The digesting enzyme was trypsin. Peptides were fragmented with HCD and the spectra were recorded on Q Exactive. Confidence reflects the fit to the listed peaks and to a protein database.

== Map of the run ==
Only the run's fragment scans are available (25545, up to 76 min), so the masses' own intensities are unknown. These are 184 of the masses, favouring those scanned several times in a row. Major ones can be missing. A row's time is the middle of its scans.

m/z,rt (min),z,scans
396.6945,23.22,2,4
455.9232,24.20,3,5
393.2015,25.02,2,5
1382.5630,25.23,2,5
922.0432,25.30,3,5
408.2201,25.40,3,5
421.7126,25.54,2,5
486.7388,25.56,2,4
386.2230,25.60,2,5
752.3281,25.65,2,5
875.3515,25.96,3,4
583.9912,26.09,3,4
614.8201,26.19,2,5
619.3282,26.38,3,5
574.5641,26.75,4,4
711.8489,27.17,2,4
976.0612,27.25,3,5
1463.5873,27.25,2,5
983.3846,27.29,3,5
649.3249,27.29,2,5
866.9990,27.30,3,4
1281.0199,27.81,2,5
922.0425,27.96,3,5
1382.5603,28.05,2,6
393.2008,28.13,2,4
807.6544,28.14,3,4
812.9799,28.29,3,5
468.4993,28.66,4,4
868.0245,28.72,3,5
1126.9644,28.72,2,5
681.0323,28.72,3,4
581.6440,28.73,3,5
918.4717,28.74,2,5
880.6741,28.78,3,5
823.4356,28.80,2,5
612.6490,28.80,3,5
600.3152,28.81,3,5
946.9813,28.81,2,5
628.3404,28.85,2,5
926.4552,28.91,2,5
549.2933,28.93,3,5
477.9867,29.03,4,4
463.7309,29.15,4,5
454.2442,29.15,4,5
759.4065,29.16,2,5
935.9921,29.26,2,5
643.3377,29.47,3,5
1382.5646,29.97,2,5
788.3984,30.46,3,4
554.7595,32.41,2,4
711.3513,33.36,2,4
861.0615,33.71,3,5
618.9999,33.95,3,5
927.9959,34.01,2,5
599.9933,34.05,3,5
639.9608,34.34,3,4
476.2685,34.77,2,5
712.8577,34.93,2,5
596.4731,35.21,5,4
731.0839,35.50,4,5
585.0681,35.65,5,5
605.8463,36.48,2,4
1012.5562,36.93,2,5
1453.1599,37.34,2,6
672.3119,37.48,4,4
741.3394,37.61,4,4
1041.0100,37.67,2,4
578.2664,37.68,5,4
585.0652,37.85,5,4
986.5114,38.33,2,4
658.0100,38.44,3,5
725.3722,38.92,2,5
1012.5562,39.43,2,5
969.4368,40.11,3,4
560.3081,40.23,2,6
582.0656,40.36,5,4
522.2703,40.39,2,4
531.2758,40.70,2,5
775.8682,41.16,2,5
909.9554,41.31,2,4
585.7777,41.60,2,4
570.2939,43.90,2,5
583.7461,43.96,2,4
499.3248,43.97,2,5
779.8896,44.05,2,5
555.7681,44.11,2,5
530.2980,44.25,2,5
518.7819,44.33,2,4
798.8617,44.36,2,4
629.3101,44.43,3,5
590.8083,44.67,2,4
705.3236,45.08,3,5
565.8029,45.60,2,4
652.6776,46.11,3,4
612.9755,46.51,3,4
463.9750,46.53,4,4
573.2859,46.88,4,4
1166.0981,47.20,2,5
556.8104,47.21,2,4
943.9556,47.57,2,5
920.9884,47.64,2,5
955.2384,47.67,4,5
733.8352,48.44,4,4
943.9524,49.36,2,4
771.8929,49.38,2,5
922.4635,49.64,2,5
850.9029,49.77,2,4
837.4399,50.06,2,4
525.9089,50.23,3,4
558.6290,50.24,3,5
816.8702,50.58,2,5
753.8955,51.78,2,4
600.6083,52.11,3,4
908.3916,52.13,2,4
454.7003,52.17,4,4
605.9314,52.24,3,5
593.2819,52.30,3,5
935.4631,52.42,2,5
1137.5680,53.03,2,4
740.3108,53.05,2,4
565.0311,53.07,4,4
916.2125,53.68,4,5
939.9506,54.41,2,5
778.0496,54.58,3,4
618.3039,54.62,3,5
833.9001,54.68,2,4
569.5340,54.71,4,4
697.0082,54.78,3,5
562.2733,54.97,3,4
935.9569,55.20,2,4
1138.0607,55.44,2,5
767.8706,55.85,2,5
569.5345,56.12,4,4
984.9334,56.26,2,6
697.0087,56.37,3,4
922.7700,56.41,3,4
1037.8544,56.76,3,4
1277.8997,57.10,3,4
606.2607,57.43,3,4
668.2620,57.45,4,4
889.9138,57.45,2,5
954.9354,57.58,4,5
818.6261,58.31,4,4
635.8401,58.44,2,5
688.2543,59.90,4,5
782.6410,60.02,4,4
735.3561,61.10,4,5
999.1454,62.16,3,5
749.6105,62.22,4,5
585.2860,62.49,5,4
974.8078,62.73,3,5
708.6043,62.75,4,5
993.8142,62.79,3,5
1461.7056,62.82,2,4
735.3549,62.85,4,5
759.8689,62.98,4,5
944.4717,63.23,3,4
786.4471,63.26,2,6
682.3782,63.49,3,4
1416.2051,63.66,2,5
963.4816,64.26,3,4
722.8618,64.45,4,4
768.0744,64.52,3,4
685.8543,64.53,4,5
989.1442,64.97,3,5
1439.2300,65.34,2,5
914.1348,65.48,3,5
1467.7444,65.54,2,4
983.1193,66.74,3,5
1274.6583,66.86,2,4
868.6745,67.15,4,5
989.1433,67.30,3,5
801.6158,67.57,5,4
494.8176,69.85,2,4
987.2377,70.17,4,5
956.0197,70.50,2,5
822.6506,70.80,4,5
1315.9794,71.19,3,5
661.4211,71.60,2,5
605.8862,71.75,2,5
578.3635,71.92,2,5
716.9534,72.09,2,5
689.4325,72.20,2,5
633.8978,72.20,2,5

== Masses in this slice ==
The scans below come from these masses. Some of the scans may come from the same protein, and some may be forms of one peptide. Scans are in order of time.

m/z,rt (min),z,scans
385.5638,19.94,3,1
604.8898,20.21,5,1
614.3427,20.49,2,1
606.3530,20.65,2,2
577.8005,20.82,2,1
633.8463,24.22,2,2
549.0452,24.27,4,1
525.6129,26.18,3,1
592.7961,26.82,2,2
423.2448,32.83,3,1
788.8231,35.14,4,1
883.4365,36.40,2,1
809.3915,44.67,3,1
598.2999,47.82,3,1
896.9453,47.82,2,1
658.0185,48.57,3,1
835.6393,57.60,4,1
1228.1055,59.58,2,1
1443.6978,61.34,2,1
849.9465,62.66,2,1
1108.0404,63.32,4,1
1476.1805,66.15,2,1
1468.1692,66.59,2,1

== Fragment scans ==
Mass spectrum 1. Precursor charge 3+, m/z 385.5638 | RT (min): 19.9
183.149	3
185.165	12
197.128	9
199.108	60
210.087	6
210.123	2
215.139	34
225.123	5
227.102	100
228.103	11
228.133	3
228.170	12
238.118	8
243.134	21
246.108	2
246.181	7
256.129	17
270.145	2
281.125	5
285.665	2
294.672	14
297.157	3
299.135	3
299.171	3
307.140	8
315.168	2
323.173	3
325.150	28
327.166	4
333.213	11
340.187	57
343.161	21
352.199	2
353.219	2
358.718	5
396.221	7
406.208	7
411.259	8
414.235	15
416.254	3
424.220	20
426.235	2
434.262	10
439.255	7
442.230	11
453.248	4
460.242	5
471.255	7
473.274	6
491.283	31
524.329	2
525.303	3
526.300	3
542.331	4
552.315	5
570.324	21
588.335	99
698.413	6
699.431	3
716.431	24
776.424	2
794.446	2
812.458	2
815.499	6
Candidates, best first:
  PELVKPGTSVK [firm]
Identified fragments: 199.108 a2 | 215.139 EL-CO internal | 225.123 EL-H2O internal | 227.102 b2 | 228.170 y2-H2O | 238.118 PGT-H2O internal | 243.134 EL internal | 246.108 GTS internal | 246.181 y2 | 256.129 PGT internal | 285.665 y6-H2O++ | 294.672 y6++ | 333.213 y3 | 340.187 b3 | 343.161 PGTS internal | 358.718 y7++ | 411.259 a4 | 416.254 y4-H2O | 434.262 y4 | 439.255 b4 | 442.230 PGTSV internal | 473.274 y5-H2O | 491.283 y5 | 570.324 y6-H2O | 588.335 y6 | 698.413 y7-H2O | 716.431 y7 | 815.499 y8

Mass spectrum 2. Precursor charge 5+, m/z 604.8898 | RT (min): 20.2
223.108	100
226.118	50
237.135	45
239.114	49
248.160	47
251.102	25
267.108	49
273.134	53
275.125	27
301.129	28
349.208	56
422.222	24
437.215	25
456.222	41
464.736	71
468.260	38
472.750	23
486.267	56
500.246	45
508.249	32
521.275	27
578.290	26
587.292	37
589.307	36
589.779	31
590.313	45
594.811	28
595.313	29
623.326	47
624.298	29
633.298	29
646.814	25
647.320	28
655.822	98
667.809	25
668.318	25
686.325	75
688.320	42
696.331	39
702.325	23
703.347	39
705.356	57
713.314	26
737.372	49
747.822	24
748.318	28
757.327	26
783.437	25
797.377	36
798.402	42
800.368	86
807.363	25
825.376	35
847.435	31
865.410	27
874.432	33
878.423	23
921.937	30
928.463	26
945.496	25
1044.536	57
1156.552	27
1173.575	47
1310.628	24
Candidates, best first:
  KNWVERN(+0.98)SYSC(+57.02)SVVHEGLHNHHTTK [fair]
  KN(+0.98)WVERNSYSC(+57.02)SVVHEGLHNHHTTK [speculative]
Same sequence; the site is what is uncertain.
Identified fragments under the best match: 223.108 SY-CO internal | 226.118 b2-NH3 | 237.135 VH internal | 239.114 HT internal | 248.160 y2 | 251.102 SY internal | 267.108 HE internal | 273.134 NW-CO internal | 275.125 HH internal | 301.129 NW internal | 349.208 y3 | 437.215 HEGL internal | 456.222 b7-NH3++ | 464.736 b7++ | 468.260 y4-H2O | 486.267 y4 | 500.246 VERN(+0.98) internal | 508.249 b8++ | 578.290 y10-H2O++ | 587.292 y10++ | 589.779 b9++ | 623.326 y5 | 624.298 b10-H2O++ | 633.298 b10++ | 646.814 y11-H2O++ | 647.320 y11-H2O++ M+1 | 655.822 y11++ | 705.356 y12++ | 713.314 b11++ | 737.372 y6 | 747.822 b12-H2O++ | 748.318 b12-NH3++ | 798.402 y14++ | 874.432 y7 | 878.423 y15++ | 921.937 y16++ | 928.463 b7 | 1044.536 y9 | 1156.552 y10-NH3 | 1173.575 y10 | 1310.628 y11

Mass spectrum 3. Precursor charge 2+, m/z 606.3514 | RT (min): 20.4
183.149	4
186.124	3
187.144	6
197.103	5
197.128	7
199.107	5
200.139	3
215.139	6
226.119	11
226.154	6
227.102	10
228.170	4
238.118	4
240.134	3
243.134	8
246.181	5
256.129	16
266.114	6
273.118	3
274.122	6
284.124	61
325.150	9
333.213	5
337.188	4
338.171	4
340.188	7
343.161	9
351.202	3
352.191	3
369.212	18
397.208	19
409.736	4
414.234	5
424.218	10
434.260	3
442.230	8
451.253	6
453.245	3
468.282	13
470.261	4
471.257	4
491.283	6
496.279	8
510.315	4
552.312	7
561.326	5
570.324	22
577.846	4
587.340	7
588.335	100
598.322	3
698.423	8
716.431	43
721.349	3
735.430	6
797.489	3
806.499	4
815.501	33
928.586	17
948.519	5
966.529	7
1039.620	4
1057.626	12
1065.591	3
Relative to scan 1, the neutral mass is about 57.02 Da heavier. The peaks in common include that scan's y2, y3, y4, y5, y6, y7 and y8. Shifted by that mass: scan 1's b2 to 284.124, b3 to 397.208, b4 to 496.279.
Candidates, best first:
  (+57.02)-PELVKPGTSVK [good]
Identified fragments: 215.139 EL-CO internal | 226.154 KP internal | 228.170 y2-H2O | 243.134 EL internal | 246.181 y2 | 256.129 a2 | 266.114 b2-H2O | 284.124 b2 | 333.213 y3 | 343.161 PGTS internal | 369.212 a3 | 397.208 b3 | 434.260 y4 | 442.230 PGTSV internal | 468.282 a4 | 491.283 y5 | 496.279 b4 | 570.324 y6-H2O | 588.335 y6 | 698.423 y7-H2O | 716.431 y7 | 797.489 y8-H2O | 815.501 y8 | 928.586 y9 | 948.519 b9-H2O | 966.529 b9 | 1039.620 y10-H2O | 1057.626 y10 | 1065.591 b10

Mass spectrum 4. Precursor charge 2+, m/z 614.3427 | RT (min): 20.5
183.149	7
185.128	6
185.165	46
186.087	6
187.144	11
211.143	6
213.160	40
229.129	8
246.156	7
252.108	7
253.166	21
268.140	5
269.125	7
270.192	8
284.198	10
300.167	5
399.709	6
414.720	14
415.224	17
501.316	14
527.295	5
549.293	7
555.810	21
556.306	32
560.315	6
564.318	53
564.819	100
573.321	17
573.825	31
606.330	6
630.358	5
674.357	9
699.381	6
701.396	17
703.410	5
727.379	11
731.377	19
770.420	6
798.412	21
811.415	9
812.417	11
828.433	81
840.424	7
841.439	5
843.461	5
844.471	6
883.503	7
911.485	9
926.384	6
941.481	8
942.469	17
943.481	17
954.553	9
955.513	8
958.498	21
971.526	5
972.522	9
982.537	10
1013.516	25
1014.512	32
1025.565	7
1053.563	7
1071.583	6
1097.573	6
Candidates, best first:
  LRQEAEALAAR [firm]
Identified fragments: 229.129 y2-NH3 | 246.156 y2 | 253.166 b2-NH3 | 270.192 b2 | 300.167 y3-NH3 | 399.709 b7++ | 501.316 y5 | 527.295 b4 | 549.293 y10-NH3++ | 630.358 y6 | 699.381 a6 | 701.396 y7 | 727.379 b6 | 770.420 a7 | 798.412 b7 | 941.481 y9-NH3 | 958.498 y9 | 982.537 b9 | 1053.563 b10 | 1097.573 y10-NH3

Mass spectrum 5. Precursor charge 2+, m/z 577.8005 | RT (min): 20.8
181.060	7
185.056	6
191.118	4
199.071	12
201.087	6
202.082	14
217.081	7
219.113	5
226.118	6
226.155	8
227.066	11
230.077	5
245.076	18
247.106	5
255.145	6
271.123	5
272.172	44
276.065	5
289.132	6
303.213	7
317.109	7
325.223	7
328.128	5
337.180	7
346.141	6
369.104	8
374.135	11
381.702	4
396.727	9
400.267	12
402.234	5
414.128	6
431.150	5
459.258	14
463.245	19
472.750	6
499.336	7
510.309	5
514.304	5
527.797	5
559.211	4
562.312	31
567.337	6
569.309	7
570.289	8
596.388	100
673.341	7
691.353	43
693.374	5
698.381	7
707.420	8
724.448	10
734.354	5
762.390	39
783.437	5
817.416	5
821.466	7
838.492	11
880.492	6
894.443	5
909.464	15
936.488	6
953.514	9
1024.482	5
Candidates, best first:
  SNDNQPVKPR [firm]
Identified fragments: 185.056 b2-NH3 | 202.082 b2 | 255.145 y2-NH3 | 272.172 y2 | 317.109 b3 | 325.223 PVK internal | 400.267 y3 | 414.128 b4-NH3 | 431.150 b4 | 499.336 y4 | 559.211 b5 | 596.388 y5 | 707.420 y6-NH3 | 724.448 y6 | 821.466 y7-NH3 | 838.492 y7 | 936.488 y8-NH3 | 953.514 y8

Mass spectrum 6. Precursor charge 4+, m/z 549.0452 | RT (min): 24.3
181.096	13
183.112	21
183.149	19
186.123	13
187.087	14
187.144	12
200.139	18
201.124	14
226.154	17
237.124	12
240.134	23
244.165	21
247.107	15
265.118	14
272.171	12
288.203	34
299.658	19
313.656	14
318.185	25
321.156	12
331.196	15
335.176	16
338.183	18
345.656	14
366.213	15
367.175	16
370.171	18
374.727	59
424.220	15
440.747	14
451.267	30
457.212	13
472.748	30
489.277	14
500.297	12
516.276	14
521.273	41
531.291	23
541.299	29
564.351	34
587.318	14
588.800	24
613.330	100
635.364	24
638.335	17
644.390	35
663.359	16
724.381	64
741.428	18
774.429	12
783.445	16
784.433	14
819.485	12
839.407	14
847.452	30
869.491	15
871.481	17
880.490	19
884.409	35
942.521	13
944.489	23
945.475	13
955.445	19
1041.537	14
Candidates, best first:
  TRKNYLAWYQQKPGQSPK [good]
Identified fragments: 226.154 y2-H2O | 244.165 y2 | 331.196 y3 | 500.297 b4 | 516.276 y5 | 613.330 y6 | 635.364 a5 | 663.359 b5 | 741.428 y7 | 847.452 y14++ | 869.491 y8

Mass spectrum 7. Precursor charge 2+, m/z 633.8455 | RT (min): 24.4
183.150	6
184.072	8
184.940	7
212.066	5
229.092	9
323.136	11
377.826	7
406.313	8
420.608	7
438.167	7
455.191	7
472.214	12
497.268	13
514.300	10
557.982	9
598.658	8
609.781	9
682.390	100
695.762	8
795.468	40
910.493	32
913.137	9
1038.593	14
Candidates, best first:
  NNKDLPAPIER [firm]
Identified fragments: 212.066 b2-NH3 | 229.092 b2 | 455.191 b4-NH3 | 472.214 b4 | 497.268 y4-NH3 | 514.300 y4 | 682.390 y6 | 795.468 y7 | 910.493 y8 | 1038.593 y9

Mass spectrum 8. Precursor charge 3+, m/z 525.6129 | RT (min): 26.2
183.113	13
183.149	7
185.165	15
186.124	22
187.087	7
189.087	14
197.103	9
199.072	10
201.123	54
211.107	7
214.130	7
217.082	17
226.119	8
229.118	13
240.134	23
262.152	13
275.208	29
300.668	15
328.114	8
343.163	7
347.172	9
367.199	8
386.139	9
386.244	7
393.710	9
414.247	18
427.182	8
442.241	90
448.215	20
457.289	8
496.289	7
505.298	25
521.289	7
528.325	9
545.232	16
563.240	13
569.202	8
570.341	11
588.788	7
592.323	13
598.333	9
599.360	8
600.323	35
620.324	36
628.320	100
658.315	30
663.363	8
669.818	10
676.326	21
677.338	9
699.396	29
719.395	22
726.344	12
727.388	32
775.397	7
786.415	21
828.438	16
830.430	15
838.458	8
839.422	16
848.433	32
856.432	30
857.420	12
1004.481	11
Candidates, best first:
  GRVEWVEVDTEKK [firm]
Identified fragments: 197.103 b2-NH3 | 214.130 b2 | 275.208 y2 | 386.244 y3-H2O | 414.247 a4 | 442.241 b4 | 505.298 y4 | 600.323 a5 | 620.324 y5 | 628.320 b5 | 699.396 a6 | 719.395 y6 | 727.388 b6 | 828.438 a7 | 830.430 y7-H2O | 848.433 y7 | 856.432 b7

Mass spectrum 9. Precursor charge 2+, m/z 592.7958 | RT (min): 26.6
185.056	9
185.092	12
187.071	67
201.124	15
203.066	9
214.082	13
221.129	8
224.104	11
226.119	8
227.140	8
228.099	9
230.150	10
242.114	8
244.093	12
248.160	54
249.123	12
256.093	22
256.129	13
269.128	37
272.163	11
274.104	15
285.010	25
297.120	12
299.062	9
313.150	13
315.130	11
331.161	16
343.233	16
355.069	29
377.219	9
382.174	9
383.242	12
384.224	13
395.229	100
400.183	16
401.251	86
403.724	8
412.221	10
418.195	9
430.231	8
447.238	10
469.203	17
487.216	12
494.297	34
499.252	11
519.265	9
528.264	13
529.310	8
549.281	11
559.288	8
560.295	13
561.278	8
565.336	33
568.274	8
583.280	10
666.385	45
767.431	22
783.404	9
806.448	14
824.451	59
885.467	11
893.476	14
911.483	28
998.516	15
Candidates, best first:
  ADSSGTTAVFTK [firm]
Identified fragments: 185.056 DS-H2O internal | 187.071 b2 | 203.066 DS internal | 221.129 FT-CO internal | 230.150 y2-H2O | 248.160 y2 | 249.123 FT internal | 256.093 b3-H2O | 272.163 TAV internal | 274.104 b3 | 331.161 GTTA internal | 377.219 y3-H2O | 395.229 y3 | 403.724 y8-H2O++ | 447.238 y9-H2O++ | 494.297 y4 | 565.336 y5 | 666.385 y6 | 767.431 y7 | 806.448 y8-H2O | 824.451 y8 | 893.476 y9-H2O | 911.483 y9 | 998.516 y10

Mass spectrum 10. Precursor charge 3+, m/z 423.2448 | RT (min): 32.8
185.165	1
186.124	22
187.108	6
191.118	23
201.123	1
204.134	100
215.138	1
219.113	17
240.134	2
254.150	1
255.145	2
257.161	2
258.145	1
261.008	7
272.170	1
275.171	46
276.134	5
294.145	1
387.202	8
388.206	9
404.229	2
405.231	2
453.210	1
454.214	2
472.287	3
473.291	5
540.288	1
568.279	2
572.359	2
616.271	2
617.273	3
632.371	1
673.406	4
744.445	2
Candidates, best first: unassigned

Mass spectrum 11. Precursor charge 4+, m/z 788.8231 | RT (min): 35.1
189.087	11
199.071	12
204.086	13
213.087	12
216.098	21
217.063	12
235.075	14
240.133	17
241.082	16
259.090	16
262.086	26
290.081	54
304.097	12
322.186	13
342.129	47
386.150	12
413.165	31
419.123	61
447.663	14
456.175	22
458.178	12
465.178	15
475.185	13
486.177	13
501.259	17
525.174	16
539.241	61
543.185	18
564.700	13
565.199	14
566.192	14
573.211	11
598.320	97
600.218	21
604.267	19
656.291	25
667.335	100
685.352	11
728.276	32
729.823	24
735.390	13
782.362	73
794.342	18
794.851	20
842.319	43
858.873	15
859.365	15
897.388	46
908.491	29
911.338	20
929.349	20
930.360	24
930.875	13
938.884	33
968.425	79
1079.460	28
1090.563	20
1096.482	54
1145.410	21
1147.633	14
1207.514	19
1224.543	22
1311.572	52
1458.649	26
Candidates, best first:
  STC(+57.02)HNQNSM(+15.99)SIC(+57.02)EEFSQQADDKGC(+57.02)FR [firm]
Identified fragments: 189.087 b2 | 216.098 SQ internal | 217.063 SM(+15.99)-H2O internal | 235.075 SM(+15.99) internal | 262.086 TC(+57.02) internal | 290.081 C(+57.02)E internal | 322.186 y2 | 419.123 C(+57.02)EE internal | 456.175 b8-H2O++ | 458.178 a4 | 465.178 b8++ | 486.177 b4 | 539.241 y4 | 566.192 C(+57.02)EEF internal | 573.211 b10-H2O++ | 600.218 b5 | 604.267 y10-NH3++ | 656.291 y11++ | 667.335 y5 | 728.276 b6 | 729.823 y12++ | 782.362 y6 | 794.342 y13++ | 842.319 b7 | 858.873 y14++ | 897.388 y7 | 911.338 b8-H2O | 929.349 b8 | 930.360 y15-NH3++ | 938.884 y15++ | 968.425 y8 | 1079.460 y9-NH3 | 1096.482 y9 | 1145.410 b10-H2O | 1207.514 y10-NH3 | 1224.543 y10 | 1311.572 y11 | 1458.649 y12

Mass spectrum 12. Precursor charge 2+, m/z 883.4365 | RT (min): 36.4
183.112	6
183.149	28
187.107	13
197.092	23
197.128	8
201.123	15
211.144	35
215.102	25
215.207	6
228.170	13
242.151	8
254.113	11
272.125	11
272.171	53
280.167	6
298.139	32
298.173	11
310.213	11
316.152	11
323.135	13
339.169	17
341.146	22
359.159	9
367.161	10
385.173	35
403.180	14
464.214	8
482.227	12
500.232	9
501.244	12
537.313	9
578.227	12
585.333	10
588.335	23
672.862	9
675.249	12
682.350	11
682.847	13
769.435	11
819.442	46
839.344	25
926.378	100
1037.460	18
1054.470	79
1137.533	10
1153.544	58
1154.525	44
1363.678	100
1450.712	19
Candidates, best first:
  (+26.02)-TSTSPIVKSFNRNEC(+57.02) [good]
Identified fragments: 183.149 PI-CO internal | 187.107 a2 | 197.092 b2-H2O | 211.144 PI internal | 215.102 b2 | 228.170 VK internal | 280.167 SPI-H2O internal | 298.139 b3-H2O | 298.173 SPI internal | 310.213 PIV internal | 316.152 b3 | 385.173 b4-H2O | 403.180 b4 | 482.227 b5-H2O | 500.232 b5 | 578.227 y4 | 672.862 b12++ | 675.249 y5-NH3 | 682.350 y11++ | 682.847 y11++ M+1 | 839.344 y6 | 926.378 y7 | 1037.460 y8-NH3 | 1054.470 y8 | 1153.544 y9 | 1363.678 y11 | 1450.712 y12

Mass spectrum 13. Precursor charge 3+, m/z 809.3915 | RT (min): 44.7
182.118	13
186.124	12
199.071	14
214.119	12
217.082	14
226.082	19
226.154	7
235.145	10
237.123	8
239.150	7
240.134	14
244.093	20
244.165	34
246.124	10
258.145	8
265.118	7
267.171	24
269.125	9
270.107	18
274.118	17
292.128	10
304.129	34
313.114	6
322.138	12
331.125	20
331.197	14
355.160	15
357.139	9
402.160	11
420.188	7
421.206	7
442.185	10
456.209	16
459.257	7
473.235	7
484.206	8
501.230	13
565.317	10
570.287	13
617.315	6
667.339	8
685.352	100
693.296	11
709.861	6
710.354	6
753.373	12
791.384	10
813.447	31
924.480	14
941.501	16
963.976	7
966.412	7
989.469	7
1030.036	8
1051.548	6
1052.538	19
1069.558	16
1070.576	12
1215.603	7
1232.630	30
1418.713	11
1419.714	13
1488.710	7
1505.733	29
Candidates, best first:
  ASENVGTYVSWYQQKPEQSPK [firm]
Identified fragments: 186.124 NV-CO internal | 199.071 SE-H2O internal | 214.119 NV internal | 217.082 SE internal | 226.082 EN-H2O internal | 226.154 y2-H2O | 237.123 TY-CO internal | 240.134 VGT-H2O internal | 244.093 EN internal | 244.165 y2 | 246.124 SW-CO internal | 258.145 VGT internal | 265.118 TY internal | 270.107 b3-H2O | 274.118 SW internal | 292.128 YQ internal | 304.129 GTY-H2O internal | 313.114 SEN-H2O internal | 322.138 GTY internal | 331.125 SEN internal | 331.197 y3 | 355.160 PEQ internal | 402.160 b4 | 420.188 YQQ internal | 421.206 VGTY internal | 459.257 y4 | 473.235 a5 | 484.206 b5-NH3 | 501.230 b5 | 570.287 y5-H2O | 667.339 y6-H2O | 685.352 y6 | 709.861 y11++ | 753.373 y12++ | 813.447 y7 | 924.480 y8-NH3 | 941.501 y8 | 1051.548 y9-H2O | 1052.538 y9-NH3 | 1069.558 y9 | 1215.603 y10-NH3 | 1232.630 y10 | 1418.713 y11 | 1419.714 y11 M+1 | 1488.710 y12-NH3 | 1505.733 y12

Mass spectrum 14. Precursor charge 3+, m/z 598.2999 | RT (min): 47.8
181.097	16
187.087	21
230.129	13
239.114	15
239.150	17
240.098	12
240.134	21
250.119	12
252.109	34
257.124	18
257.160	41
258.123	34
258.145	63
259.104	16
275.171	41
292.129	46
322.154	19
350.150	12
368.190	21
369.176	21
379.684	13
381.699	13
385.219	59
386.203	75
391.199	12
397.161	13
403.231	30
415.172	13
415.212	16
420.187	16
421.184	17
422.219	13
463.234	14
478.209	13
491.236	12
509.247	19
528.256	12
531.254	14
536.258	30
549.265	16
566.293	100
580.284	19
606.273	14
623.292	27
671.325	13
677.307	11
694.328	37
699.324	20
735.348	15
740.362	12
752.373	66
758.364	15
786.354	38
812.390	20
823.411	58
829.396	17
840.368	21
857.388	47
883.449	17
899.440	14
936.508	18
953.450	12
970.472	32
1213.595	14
Candidates, best first:
  ASGNIHNYLAWYQQK [firm]
Identified fragments: 230.129 AW-CO internal | 252.109 HN internal | 257.124 QQ internal | 257.160 y2-H2O | 258.123 AW internal | 258.145 y2-NH3 | 259.104 SGN internal | 275.171 y2 | 292.129 YQ internal | 322.154 WY-CO internal | 350.150 WY internal | 385.219 y3-H2O | 386.203 y3-NH3 | 391.199 NYL internal | 403.231 y3 | 415.172 HNY internal | 420.187 b8-H2O++ | 421.184 AWY internal | 478.209 WYQ internal | 528.256 IHNY internal | 549.265 y4-NH3 | 566.293 y4 | 580.284 b6 | 677.307 b7-NH3 | 694.328 b7 | 735.348 y5-NH3 | 752.373 y5 | 823.411 y6 | 829.396 a8 | 840.368 b8-NH3 | 857.388 b8 | 953.450 b9-NH3 | 970.472 b9 | 1213.595 y9

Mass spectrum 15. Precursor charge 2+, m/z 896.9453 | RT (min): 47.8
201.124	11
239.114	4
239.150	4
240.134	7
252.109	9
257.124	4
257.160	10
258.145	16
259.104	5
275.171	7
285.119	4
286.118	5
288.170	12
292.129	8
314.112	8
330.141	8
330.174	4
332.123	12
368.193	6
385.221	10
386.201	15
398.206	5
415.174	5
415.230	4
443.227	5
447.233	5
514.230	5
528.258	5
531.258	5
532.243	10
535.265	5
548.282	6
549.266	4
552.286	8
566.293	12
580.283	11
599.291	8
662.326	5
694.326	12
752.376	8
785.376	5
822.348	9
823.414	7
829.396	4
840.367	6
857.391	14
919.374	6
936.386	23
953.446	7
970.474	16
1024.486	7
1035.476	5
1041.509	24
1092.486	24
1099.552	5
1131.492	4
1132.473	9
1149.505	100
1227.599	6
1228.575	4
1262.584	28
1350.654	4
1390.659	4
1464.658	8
The same neutral mass as scan 14, in a different charge state and at about the same time. Shared peaks include scan 14's b6, b7, b8, b9, y2, y4, y5 and y6.
Candidates, best first:
  ASGNIHNYLAWYQQK [firm]
Identified fragments: 257.160 y2-H2O | 258.145 y2-NH3 | 259.104 SGN internal | 275.171 y2 | 330.141 b4 | 385.221 y3-H2O | 386.201 y3-NH3 | 415.174 HNY internal | 415.230 a5 | 443.227 b5 | 528.258 IHNY internal | 548.282 y4-H2O | 549.266 y4-NH3 | 552.286 a6 | 566.293 y4 | 580.283 b6 | 694.326 b7 | 752.376 y5 | 823.414 y6 | 829.396 a8 | 840.367 b8-NH3 | 857.391 b8 | 953.446 b9-NH3 | 970.474 b9 | 1024.486 b10-NH3 | 1041.509 b10 | 1099.552 y8 | 1227.599 b11 | 1350.654 y10 | 1390.659 b12

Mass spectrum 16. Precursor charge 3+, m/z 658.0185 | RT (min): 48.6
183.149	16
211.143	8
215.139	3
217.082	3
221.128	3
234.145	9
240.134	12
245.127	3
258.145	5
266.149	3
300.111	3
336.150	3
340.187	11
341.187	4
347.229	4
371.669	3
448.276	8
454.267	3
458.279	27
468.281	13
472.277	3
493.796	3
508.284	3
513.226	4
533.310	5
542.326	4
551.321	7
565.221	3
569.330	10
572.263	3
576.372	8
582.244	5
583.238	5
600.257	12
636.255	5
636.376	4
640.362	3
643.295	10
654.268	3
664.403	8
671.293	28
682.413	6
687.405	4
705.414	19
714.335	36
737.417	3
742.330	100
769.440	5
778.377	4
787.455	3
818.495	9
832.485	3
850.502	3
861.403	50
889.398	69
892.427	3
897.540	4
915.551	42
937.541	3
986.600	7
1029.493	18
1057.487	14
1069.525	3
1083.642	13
Candidates, best first:
  C(+39.99)RVNSAAFPAPIEKTISK [fair]
Identified fragments: 183.149 PI-CO internal | 211.143 PI internal | 215.139 TI internal | 234.145 y2 | 240.134 EK-H2O internal | 245.127 FP internal | 258.145 EK internal | 266.149 PAP internal | 300.111 b2 | 336.150 b6++ | 340.187 PIE internal | 347.229 y3 | 371.669 b7++ | 448.276 y4 | 458.279 y8++ | 468.281 PIEK internal | 472.277 IEKT internal | 493.796 y9++ | 513.226 b4 | 542.326 y10++ | 569.330 PIEKT internal | 572.263 a5 | 576.372 y5 | 582.244 b5-H2O | 600.257 b5 | 636.376 PAPIEK internal | 643.295 a6 | 654.268 b6-NH3 | 671.293 b6 | 682.413 PIEKTI internal | 687.405 y6-H2O | 705.414 y6 | 714.335 a7 | 742.330 b7 | 818.495 y7 | 861.403 a8 | 889.398 b8 | 897.540 y8-H2O | 915.551 y8 | 1029.493 a10 | 1057.487 b10 | 1083.642 y10

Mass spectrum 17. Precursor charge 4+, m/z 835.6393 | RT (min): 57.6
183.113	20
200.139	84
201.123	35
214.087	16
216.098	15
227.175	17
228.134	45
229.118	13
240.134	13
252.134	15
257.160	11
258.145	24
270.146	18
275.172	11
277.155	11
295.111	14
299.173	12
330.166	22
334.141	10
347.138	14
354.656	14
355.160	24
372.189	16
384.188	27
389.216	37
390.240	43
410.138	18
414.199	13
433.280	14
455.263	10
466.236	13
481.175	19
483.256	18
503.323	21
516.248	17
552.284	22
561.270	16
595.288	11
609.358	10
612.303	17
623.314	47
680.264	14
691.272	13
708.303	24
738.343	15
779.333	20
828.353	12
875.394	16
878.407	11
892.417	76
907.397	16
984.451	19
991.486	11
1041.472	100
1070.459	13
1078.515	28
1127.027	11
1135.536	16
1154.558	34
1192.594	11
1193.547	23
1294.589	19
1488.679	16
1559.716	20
Candidates, best first:
  NLADFM(+15.99)AQYPATNVEVAGHTDSVGPDAYNQK [firm]
Identified fragments: 200.139 a2 | 201.123 VE-CO internal | 216.098 TN internal | 228.134 b2 | 229.118 VE internal | 252.134 PAT-H2O internal | 257.160 y2-H2O | 258.145 y2-NH3 | 270.146 PAT internal | 275.172 y2 | 295.111 FM(+15.99) internal | 299.173 b3 | 334.141 ADF internal | 347.138 M(+15.99)AQ internal | 372.189 y3-NH3 | 384.188 PATN internal | 389.216 y3 | 410.138 DFM(+15.99) internal | 414.199 b4 | 481.175 ADFM(+15.99) internal | 483.256 PATNV internal | 552.284 y4 | 561.270 b5 | 612.303 PATNVE internal | 623.314 y5 | 691.272 b6-NH3 | 708.303 b6 | 738.343 y6 | 779.333 b7 | 875.394 y8-NH3 | 892.417 y8 | 907.397 b8 | 991.486 y9 | 1070.459 b9 | 1078.515 y10 | 1127.027 y22-NH3++ | 1135.536 y22++ | 1193.547 y11 | 1294.589 y12 | 1488.679 y14 | 1559.716 y15

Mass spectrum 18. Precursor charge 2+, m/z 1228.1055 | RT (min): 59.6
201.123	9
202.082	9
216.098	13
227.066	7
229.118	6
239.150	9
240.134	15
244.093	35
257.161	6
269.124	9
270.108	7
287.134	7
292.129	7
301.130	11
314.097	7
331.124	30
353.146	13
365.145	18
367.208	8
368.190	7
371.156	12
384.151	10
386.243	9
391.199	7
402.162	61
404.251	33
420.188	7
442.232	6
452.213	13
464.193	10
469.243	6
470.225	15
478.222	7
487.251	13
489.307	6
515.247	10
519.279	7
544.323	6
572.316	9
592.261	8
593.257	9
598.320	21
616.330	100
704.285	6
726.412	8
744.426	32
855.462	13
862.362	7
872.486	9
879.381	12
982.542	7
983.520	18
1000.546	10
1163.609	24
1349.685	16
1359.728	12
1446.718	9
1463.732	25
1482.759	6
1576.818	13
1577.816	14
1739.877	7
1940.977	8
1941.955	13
Candidates, best first:
  ASQDISNYLNWYQQKPDGTVK [firm]
Identified fragments: 201.123 IS internal | 202.082 SN internal | 216.098 SQ internal | 229.118 DI internal | 244.093 QD internal | 257.161 QK internal | 269.124 b3-H2O | 270.108 b3-NH3 | 287.134 b3 | 292.129 YQ internal | 301.130 NW internal | 331.124 SQD internal | 365.145 SNY internal | 371.156 PDGT internal | 384.151 b4-H2O | 386.243 y4-H2O | 391.199 NYL internal | 402.162 b4 | 404.251 y4 | 420.188 YQQ internal | 464.193 NWY internal | 469.243 QKPD internal | 470.225 PDGTV internal | 487.251 a5 | 515.247 b5 | 519.279 y5 | 598.320 y6-H2O | 616.330 y6 | 726.412 y7-H2O | 744.426 y7 | 855.462 y8-NH3 | 862.362 b8-NH3 | 872.486 y8 | 879.381 b8 | 982.542 y9-H2O | 983.520 y9-NH3 | 1000.546 y9 | 1163.609 y10 | 1349.685 y11 | 1446.718 y12-NH3 | 1463.732 y12 | 1576.818 y13 | 1577.816 y13 M+1 | 1739.877 y14

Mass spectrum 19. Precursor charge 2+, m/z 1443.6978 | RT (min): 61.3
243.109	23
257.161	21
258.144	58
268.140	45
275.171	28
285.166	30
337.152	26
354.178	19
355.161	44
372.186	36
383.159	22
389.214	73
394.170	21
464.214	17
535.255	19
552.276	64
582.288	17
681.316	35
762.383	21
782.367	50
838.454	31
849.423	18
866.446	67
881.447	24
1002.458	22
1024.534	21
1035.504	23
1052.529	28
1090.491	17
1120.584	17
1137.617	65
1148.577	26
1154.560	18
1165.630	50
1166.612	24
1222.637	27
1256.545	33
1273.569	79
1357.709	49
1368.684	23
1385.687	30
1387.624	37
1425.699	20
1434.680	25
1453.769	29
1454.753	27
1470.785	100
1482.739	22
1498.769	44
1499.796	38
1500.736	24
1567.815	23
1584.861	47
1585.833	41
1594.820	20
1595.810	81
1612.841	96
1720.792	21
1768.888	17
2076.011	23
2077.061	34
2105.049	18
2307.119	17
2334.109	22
Candidates, best first:
  QRPGQGLEWIGWIFPGSGSTYYTER selected as M+1 [tentative]
Identified fragments: 268.140 b2-NH3 | 285.166 b2 | 838.454 a8 | 849.423 b8-NH3 | 866.446 b8 | 1024.534 a9 | 1035.504 b9-NH3 | 1052.529 b9 | 1137.617 a10 | 1148.577 b10-NH3 | 1165.630 b10 | 1222.637 b11 | 1434.680 parent-NH3++ | 1720.792 y15

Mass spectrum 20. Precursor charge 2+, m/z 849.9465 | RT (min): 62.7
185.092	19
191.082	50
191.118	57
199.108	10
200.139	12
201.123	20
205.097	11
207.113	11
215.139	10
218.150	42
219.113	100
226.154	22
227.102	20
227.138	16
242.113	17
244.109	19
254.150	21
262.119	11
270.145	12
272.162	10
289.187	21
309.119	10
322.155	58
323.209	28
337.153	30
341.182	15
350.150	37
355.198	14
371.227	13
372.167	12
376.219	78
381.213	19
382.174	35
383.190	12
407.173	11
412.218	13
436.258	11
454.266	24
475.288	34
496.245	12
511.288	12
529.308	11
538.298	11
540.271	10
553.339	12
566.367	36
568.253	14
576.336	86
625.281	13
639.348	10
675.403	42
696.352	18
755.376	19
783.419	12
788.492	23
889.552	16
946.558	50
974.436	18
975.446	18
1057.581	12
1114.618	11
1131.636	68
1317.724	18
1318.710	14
Candidates, best first:
  FAYWGQGTLVTVSAAK [firm]
Identified fragments: 191.118 a2 | 200.139 y2-H2O | 201.123 y2-NH3 | 215.139 TL internal | 218.150 y2 | 219.113 b2 | 244.109 WG internal | 272.162 y3-NH3 | 289.187 y3 | 322.155 YW-CO internal | 350.150 YW internal | 371.227 GTLV internal | 372.167 WGQ internal | 376.219 y4 | 382.174 b3 | 407.173 YWG internal | 475.288 y5 | 568.253 b4 | 576.336 y6 | 625.281 b5 | 675.403 y7 | 788.492 y8 | 946.558 y10 | 1057.581 y11-NH3 | 1114.618 y12-NH3 | 1131.636 y12 | 1317.724 y13

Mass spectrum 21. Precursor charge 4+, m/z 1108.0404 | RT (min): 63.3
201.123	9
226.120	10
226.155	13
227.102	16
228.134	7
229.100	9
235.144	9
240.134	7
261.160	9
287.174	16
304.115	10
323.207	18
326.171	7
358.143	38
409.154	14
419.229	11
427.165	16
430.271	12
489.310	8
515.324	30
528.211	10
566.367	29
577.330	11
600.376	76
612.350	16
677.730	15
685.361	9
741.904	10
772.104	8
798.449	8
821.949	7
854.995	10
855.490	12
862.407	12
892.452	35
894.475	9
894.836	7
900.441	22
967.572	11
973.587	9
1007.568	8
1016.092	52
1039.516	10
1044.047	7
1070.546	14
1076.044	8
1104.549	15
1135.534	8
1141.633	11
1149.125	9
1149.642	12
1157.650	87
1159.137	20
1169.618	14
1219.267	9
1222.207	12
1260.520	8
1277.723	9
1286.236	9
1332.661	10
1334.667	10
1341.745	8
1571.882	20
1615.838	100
Candidates, best first:
  C(+57.02)ITSTDIDDDMN(+0.98)WYQQKPGEPPKLLISEGNTLRPGVPSR [speculative]
  C(+57.02)ITSTDIDDDMNWYQQ(+0.98)KPGEPPKLLISEGNTLRPGVPSR [speculative]
  C(+57.02)ITSTDIDDDMNWYQQKPGEPPKLLISEGNTLRPGVPSR selected as M+1 [speculative]
  C(+57.02)ITSTDIDDDMNWYQ(+0.98)QKPGEPPKLLISEGNTLRPGVPSR [speculative]
The extra dalton could be deamidation or an isotope peak.
Identified fragments under the best match: 304.115 STD internal | 323.207 PPK internal | 577.330 y11++ | 612.350 y6 | 677.730 y19+++ | 685.361 y13++ | 741.904 y14++ | 772.104 y22+++ | 798.449 y15++ | 854.995 y16++ | 855.490 y16++ M+1 | 967.572 y18++ | 1007.568 y19-NH3++ | 1016.092 y19++ | 1149.125 y22-NH3++ | 1157.650 y22++

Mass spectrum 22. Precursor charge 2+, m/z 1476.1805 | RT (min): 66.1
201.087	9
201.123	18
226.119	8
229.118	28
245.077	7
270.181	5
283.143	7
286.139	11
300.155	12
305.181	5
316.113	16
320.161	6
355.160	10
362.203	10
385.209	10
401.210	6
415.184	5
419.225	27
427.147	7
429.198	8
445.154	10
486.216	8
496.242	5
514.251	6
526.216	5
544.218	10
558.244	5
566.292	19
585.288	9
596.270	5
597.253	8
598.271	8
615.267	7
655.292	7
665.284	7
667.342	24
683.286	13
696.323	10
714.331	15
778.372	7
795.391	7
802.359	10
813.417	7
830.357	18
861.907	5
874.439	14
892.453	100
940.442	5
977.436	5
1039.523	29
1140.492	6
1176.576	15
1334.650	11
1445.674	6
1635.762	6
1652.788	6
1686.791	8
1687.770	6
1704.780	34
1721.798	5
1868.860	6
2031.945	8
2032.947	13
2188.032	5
Candidates, best first:
  M(+15.99)EAEDLGIYFC(+57.02)SQTTHVPWTFGGGTK selected as M+3 [tentative]
  MEAEDLGIYFC(+57.02)SQTTHVPW(+15.99)TFGGGTK selected as M+3 [speculative]
Same sequence; the site is what is uncertain.
Identified fragments under the best match: 305.181 y3 | 362.203 y4 | 401.210 y5-H2O | 419.225 y5 | 566.292 y6 | 667.342 y7

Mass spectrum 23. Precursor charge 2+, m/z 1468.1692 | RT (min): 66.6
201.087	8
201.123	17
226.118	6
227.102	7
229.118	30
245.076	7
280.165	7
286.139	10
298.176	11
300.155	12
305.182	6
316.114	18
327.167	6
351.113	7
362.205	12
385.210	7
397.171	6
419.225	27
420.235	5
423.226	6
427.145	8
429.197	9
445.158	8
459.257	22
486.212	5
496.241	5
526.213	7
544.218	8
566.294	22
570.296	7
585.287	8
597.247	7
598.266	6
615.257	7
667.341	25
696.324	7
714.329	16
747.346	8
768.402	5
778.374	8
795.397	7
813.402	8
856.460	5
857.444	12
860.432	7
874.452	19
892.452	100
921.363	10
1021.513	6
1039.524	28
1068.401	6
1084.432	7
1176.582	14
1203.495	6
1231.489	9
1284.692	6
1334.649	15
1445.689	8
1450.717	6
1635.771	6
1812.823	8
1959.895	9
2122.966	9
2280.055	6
Candidates, best first:
  MEAEDLGIYFC(+57.02)SQTTHVPWTFGGGTK selected as M+3 [tentative]
  MEAEDLGIYFC(+57.02)SQ(+0.98)TTHVPWTFGGGTK selected as M+2 [speculative]
The extra dalton could be deamidation or an isotope peak.
Identified fragments under the best match: 305.182 y3 | 362.205 y4 | 419.225 y5 | 566.294 y6 | 667.341 y7

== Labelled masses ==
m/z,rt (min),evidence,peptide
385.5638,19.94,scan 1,PELVKPGTSVK
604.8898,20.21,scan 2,KNWVERN(+0.98)SYSC(+57.02)SVVHEGLHNHHTTK (site uncertain)
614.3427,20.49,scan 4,LRQEAEALAAR
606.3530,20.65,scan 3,(+57.02)-PELVKPGTSVK
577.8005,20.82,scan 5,SNDNQPVKPR
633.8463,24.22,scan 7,NNKDLPAPIER
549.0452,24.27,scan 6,TRKNYLAWYQQKPGQSPK
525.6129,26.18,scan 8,GRVEWVEVDTEKK
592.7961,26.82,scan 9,ADSSGTTAVFTK
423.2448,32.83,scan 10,unassigned
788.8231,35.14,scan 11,STC(+57.02)HNQNSM(+15.99)SIC(+57.02)EEFSQQADDKGC(+57.02)FR
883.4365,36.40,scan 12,(+26.02)-TSTSPIVKSFNRNEC(+57.02)
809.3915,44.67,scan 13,ASENVGTYVSWYQQKPEQSPK
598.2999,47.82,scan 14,ASGNIHNYLAWYQQK
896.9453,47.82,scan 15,ASGNIHNYLAWYQQK
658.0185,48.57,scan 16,C(+39.99)RVNSAAFPAPIEKTISK (uncertain)
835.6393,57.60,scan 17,NLADFM(+15.99)AQYPATNVEVAGHTDSVGPDAYNQK
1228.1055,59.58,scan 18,ASQDISNYLNWYQQKPDGTVK
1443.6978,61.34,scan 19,QRPGQGLEWIGWIFPGSGSTYYTER selected as M+1 (uncertain)
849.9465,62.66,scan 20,FAYWGQGTLVTVSAAK
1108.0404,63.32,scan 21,C(+57.02)ITSTDIDDDMN(+0.98)WYQQKPGEPPKLLISEGNTLRPGVPSR (only a guess)
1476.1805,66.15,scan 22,M(+15.99)EAEDLGIYFC(+57.02)SQTTHVPWTFGGGTK selected as M+3 (only a guess)
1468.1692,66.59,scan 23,MEAEDLGIYFC(+57.02)SQTTHVPWTFGGGTK selected as M+3 (only a guess)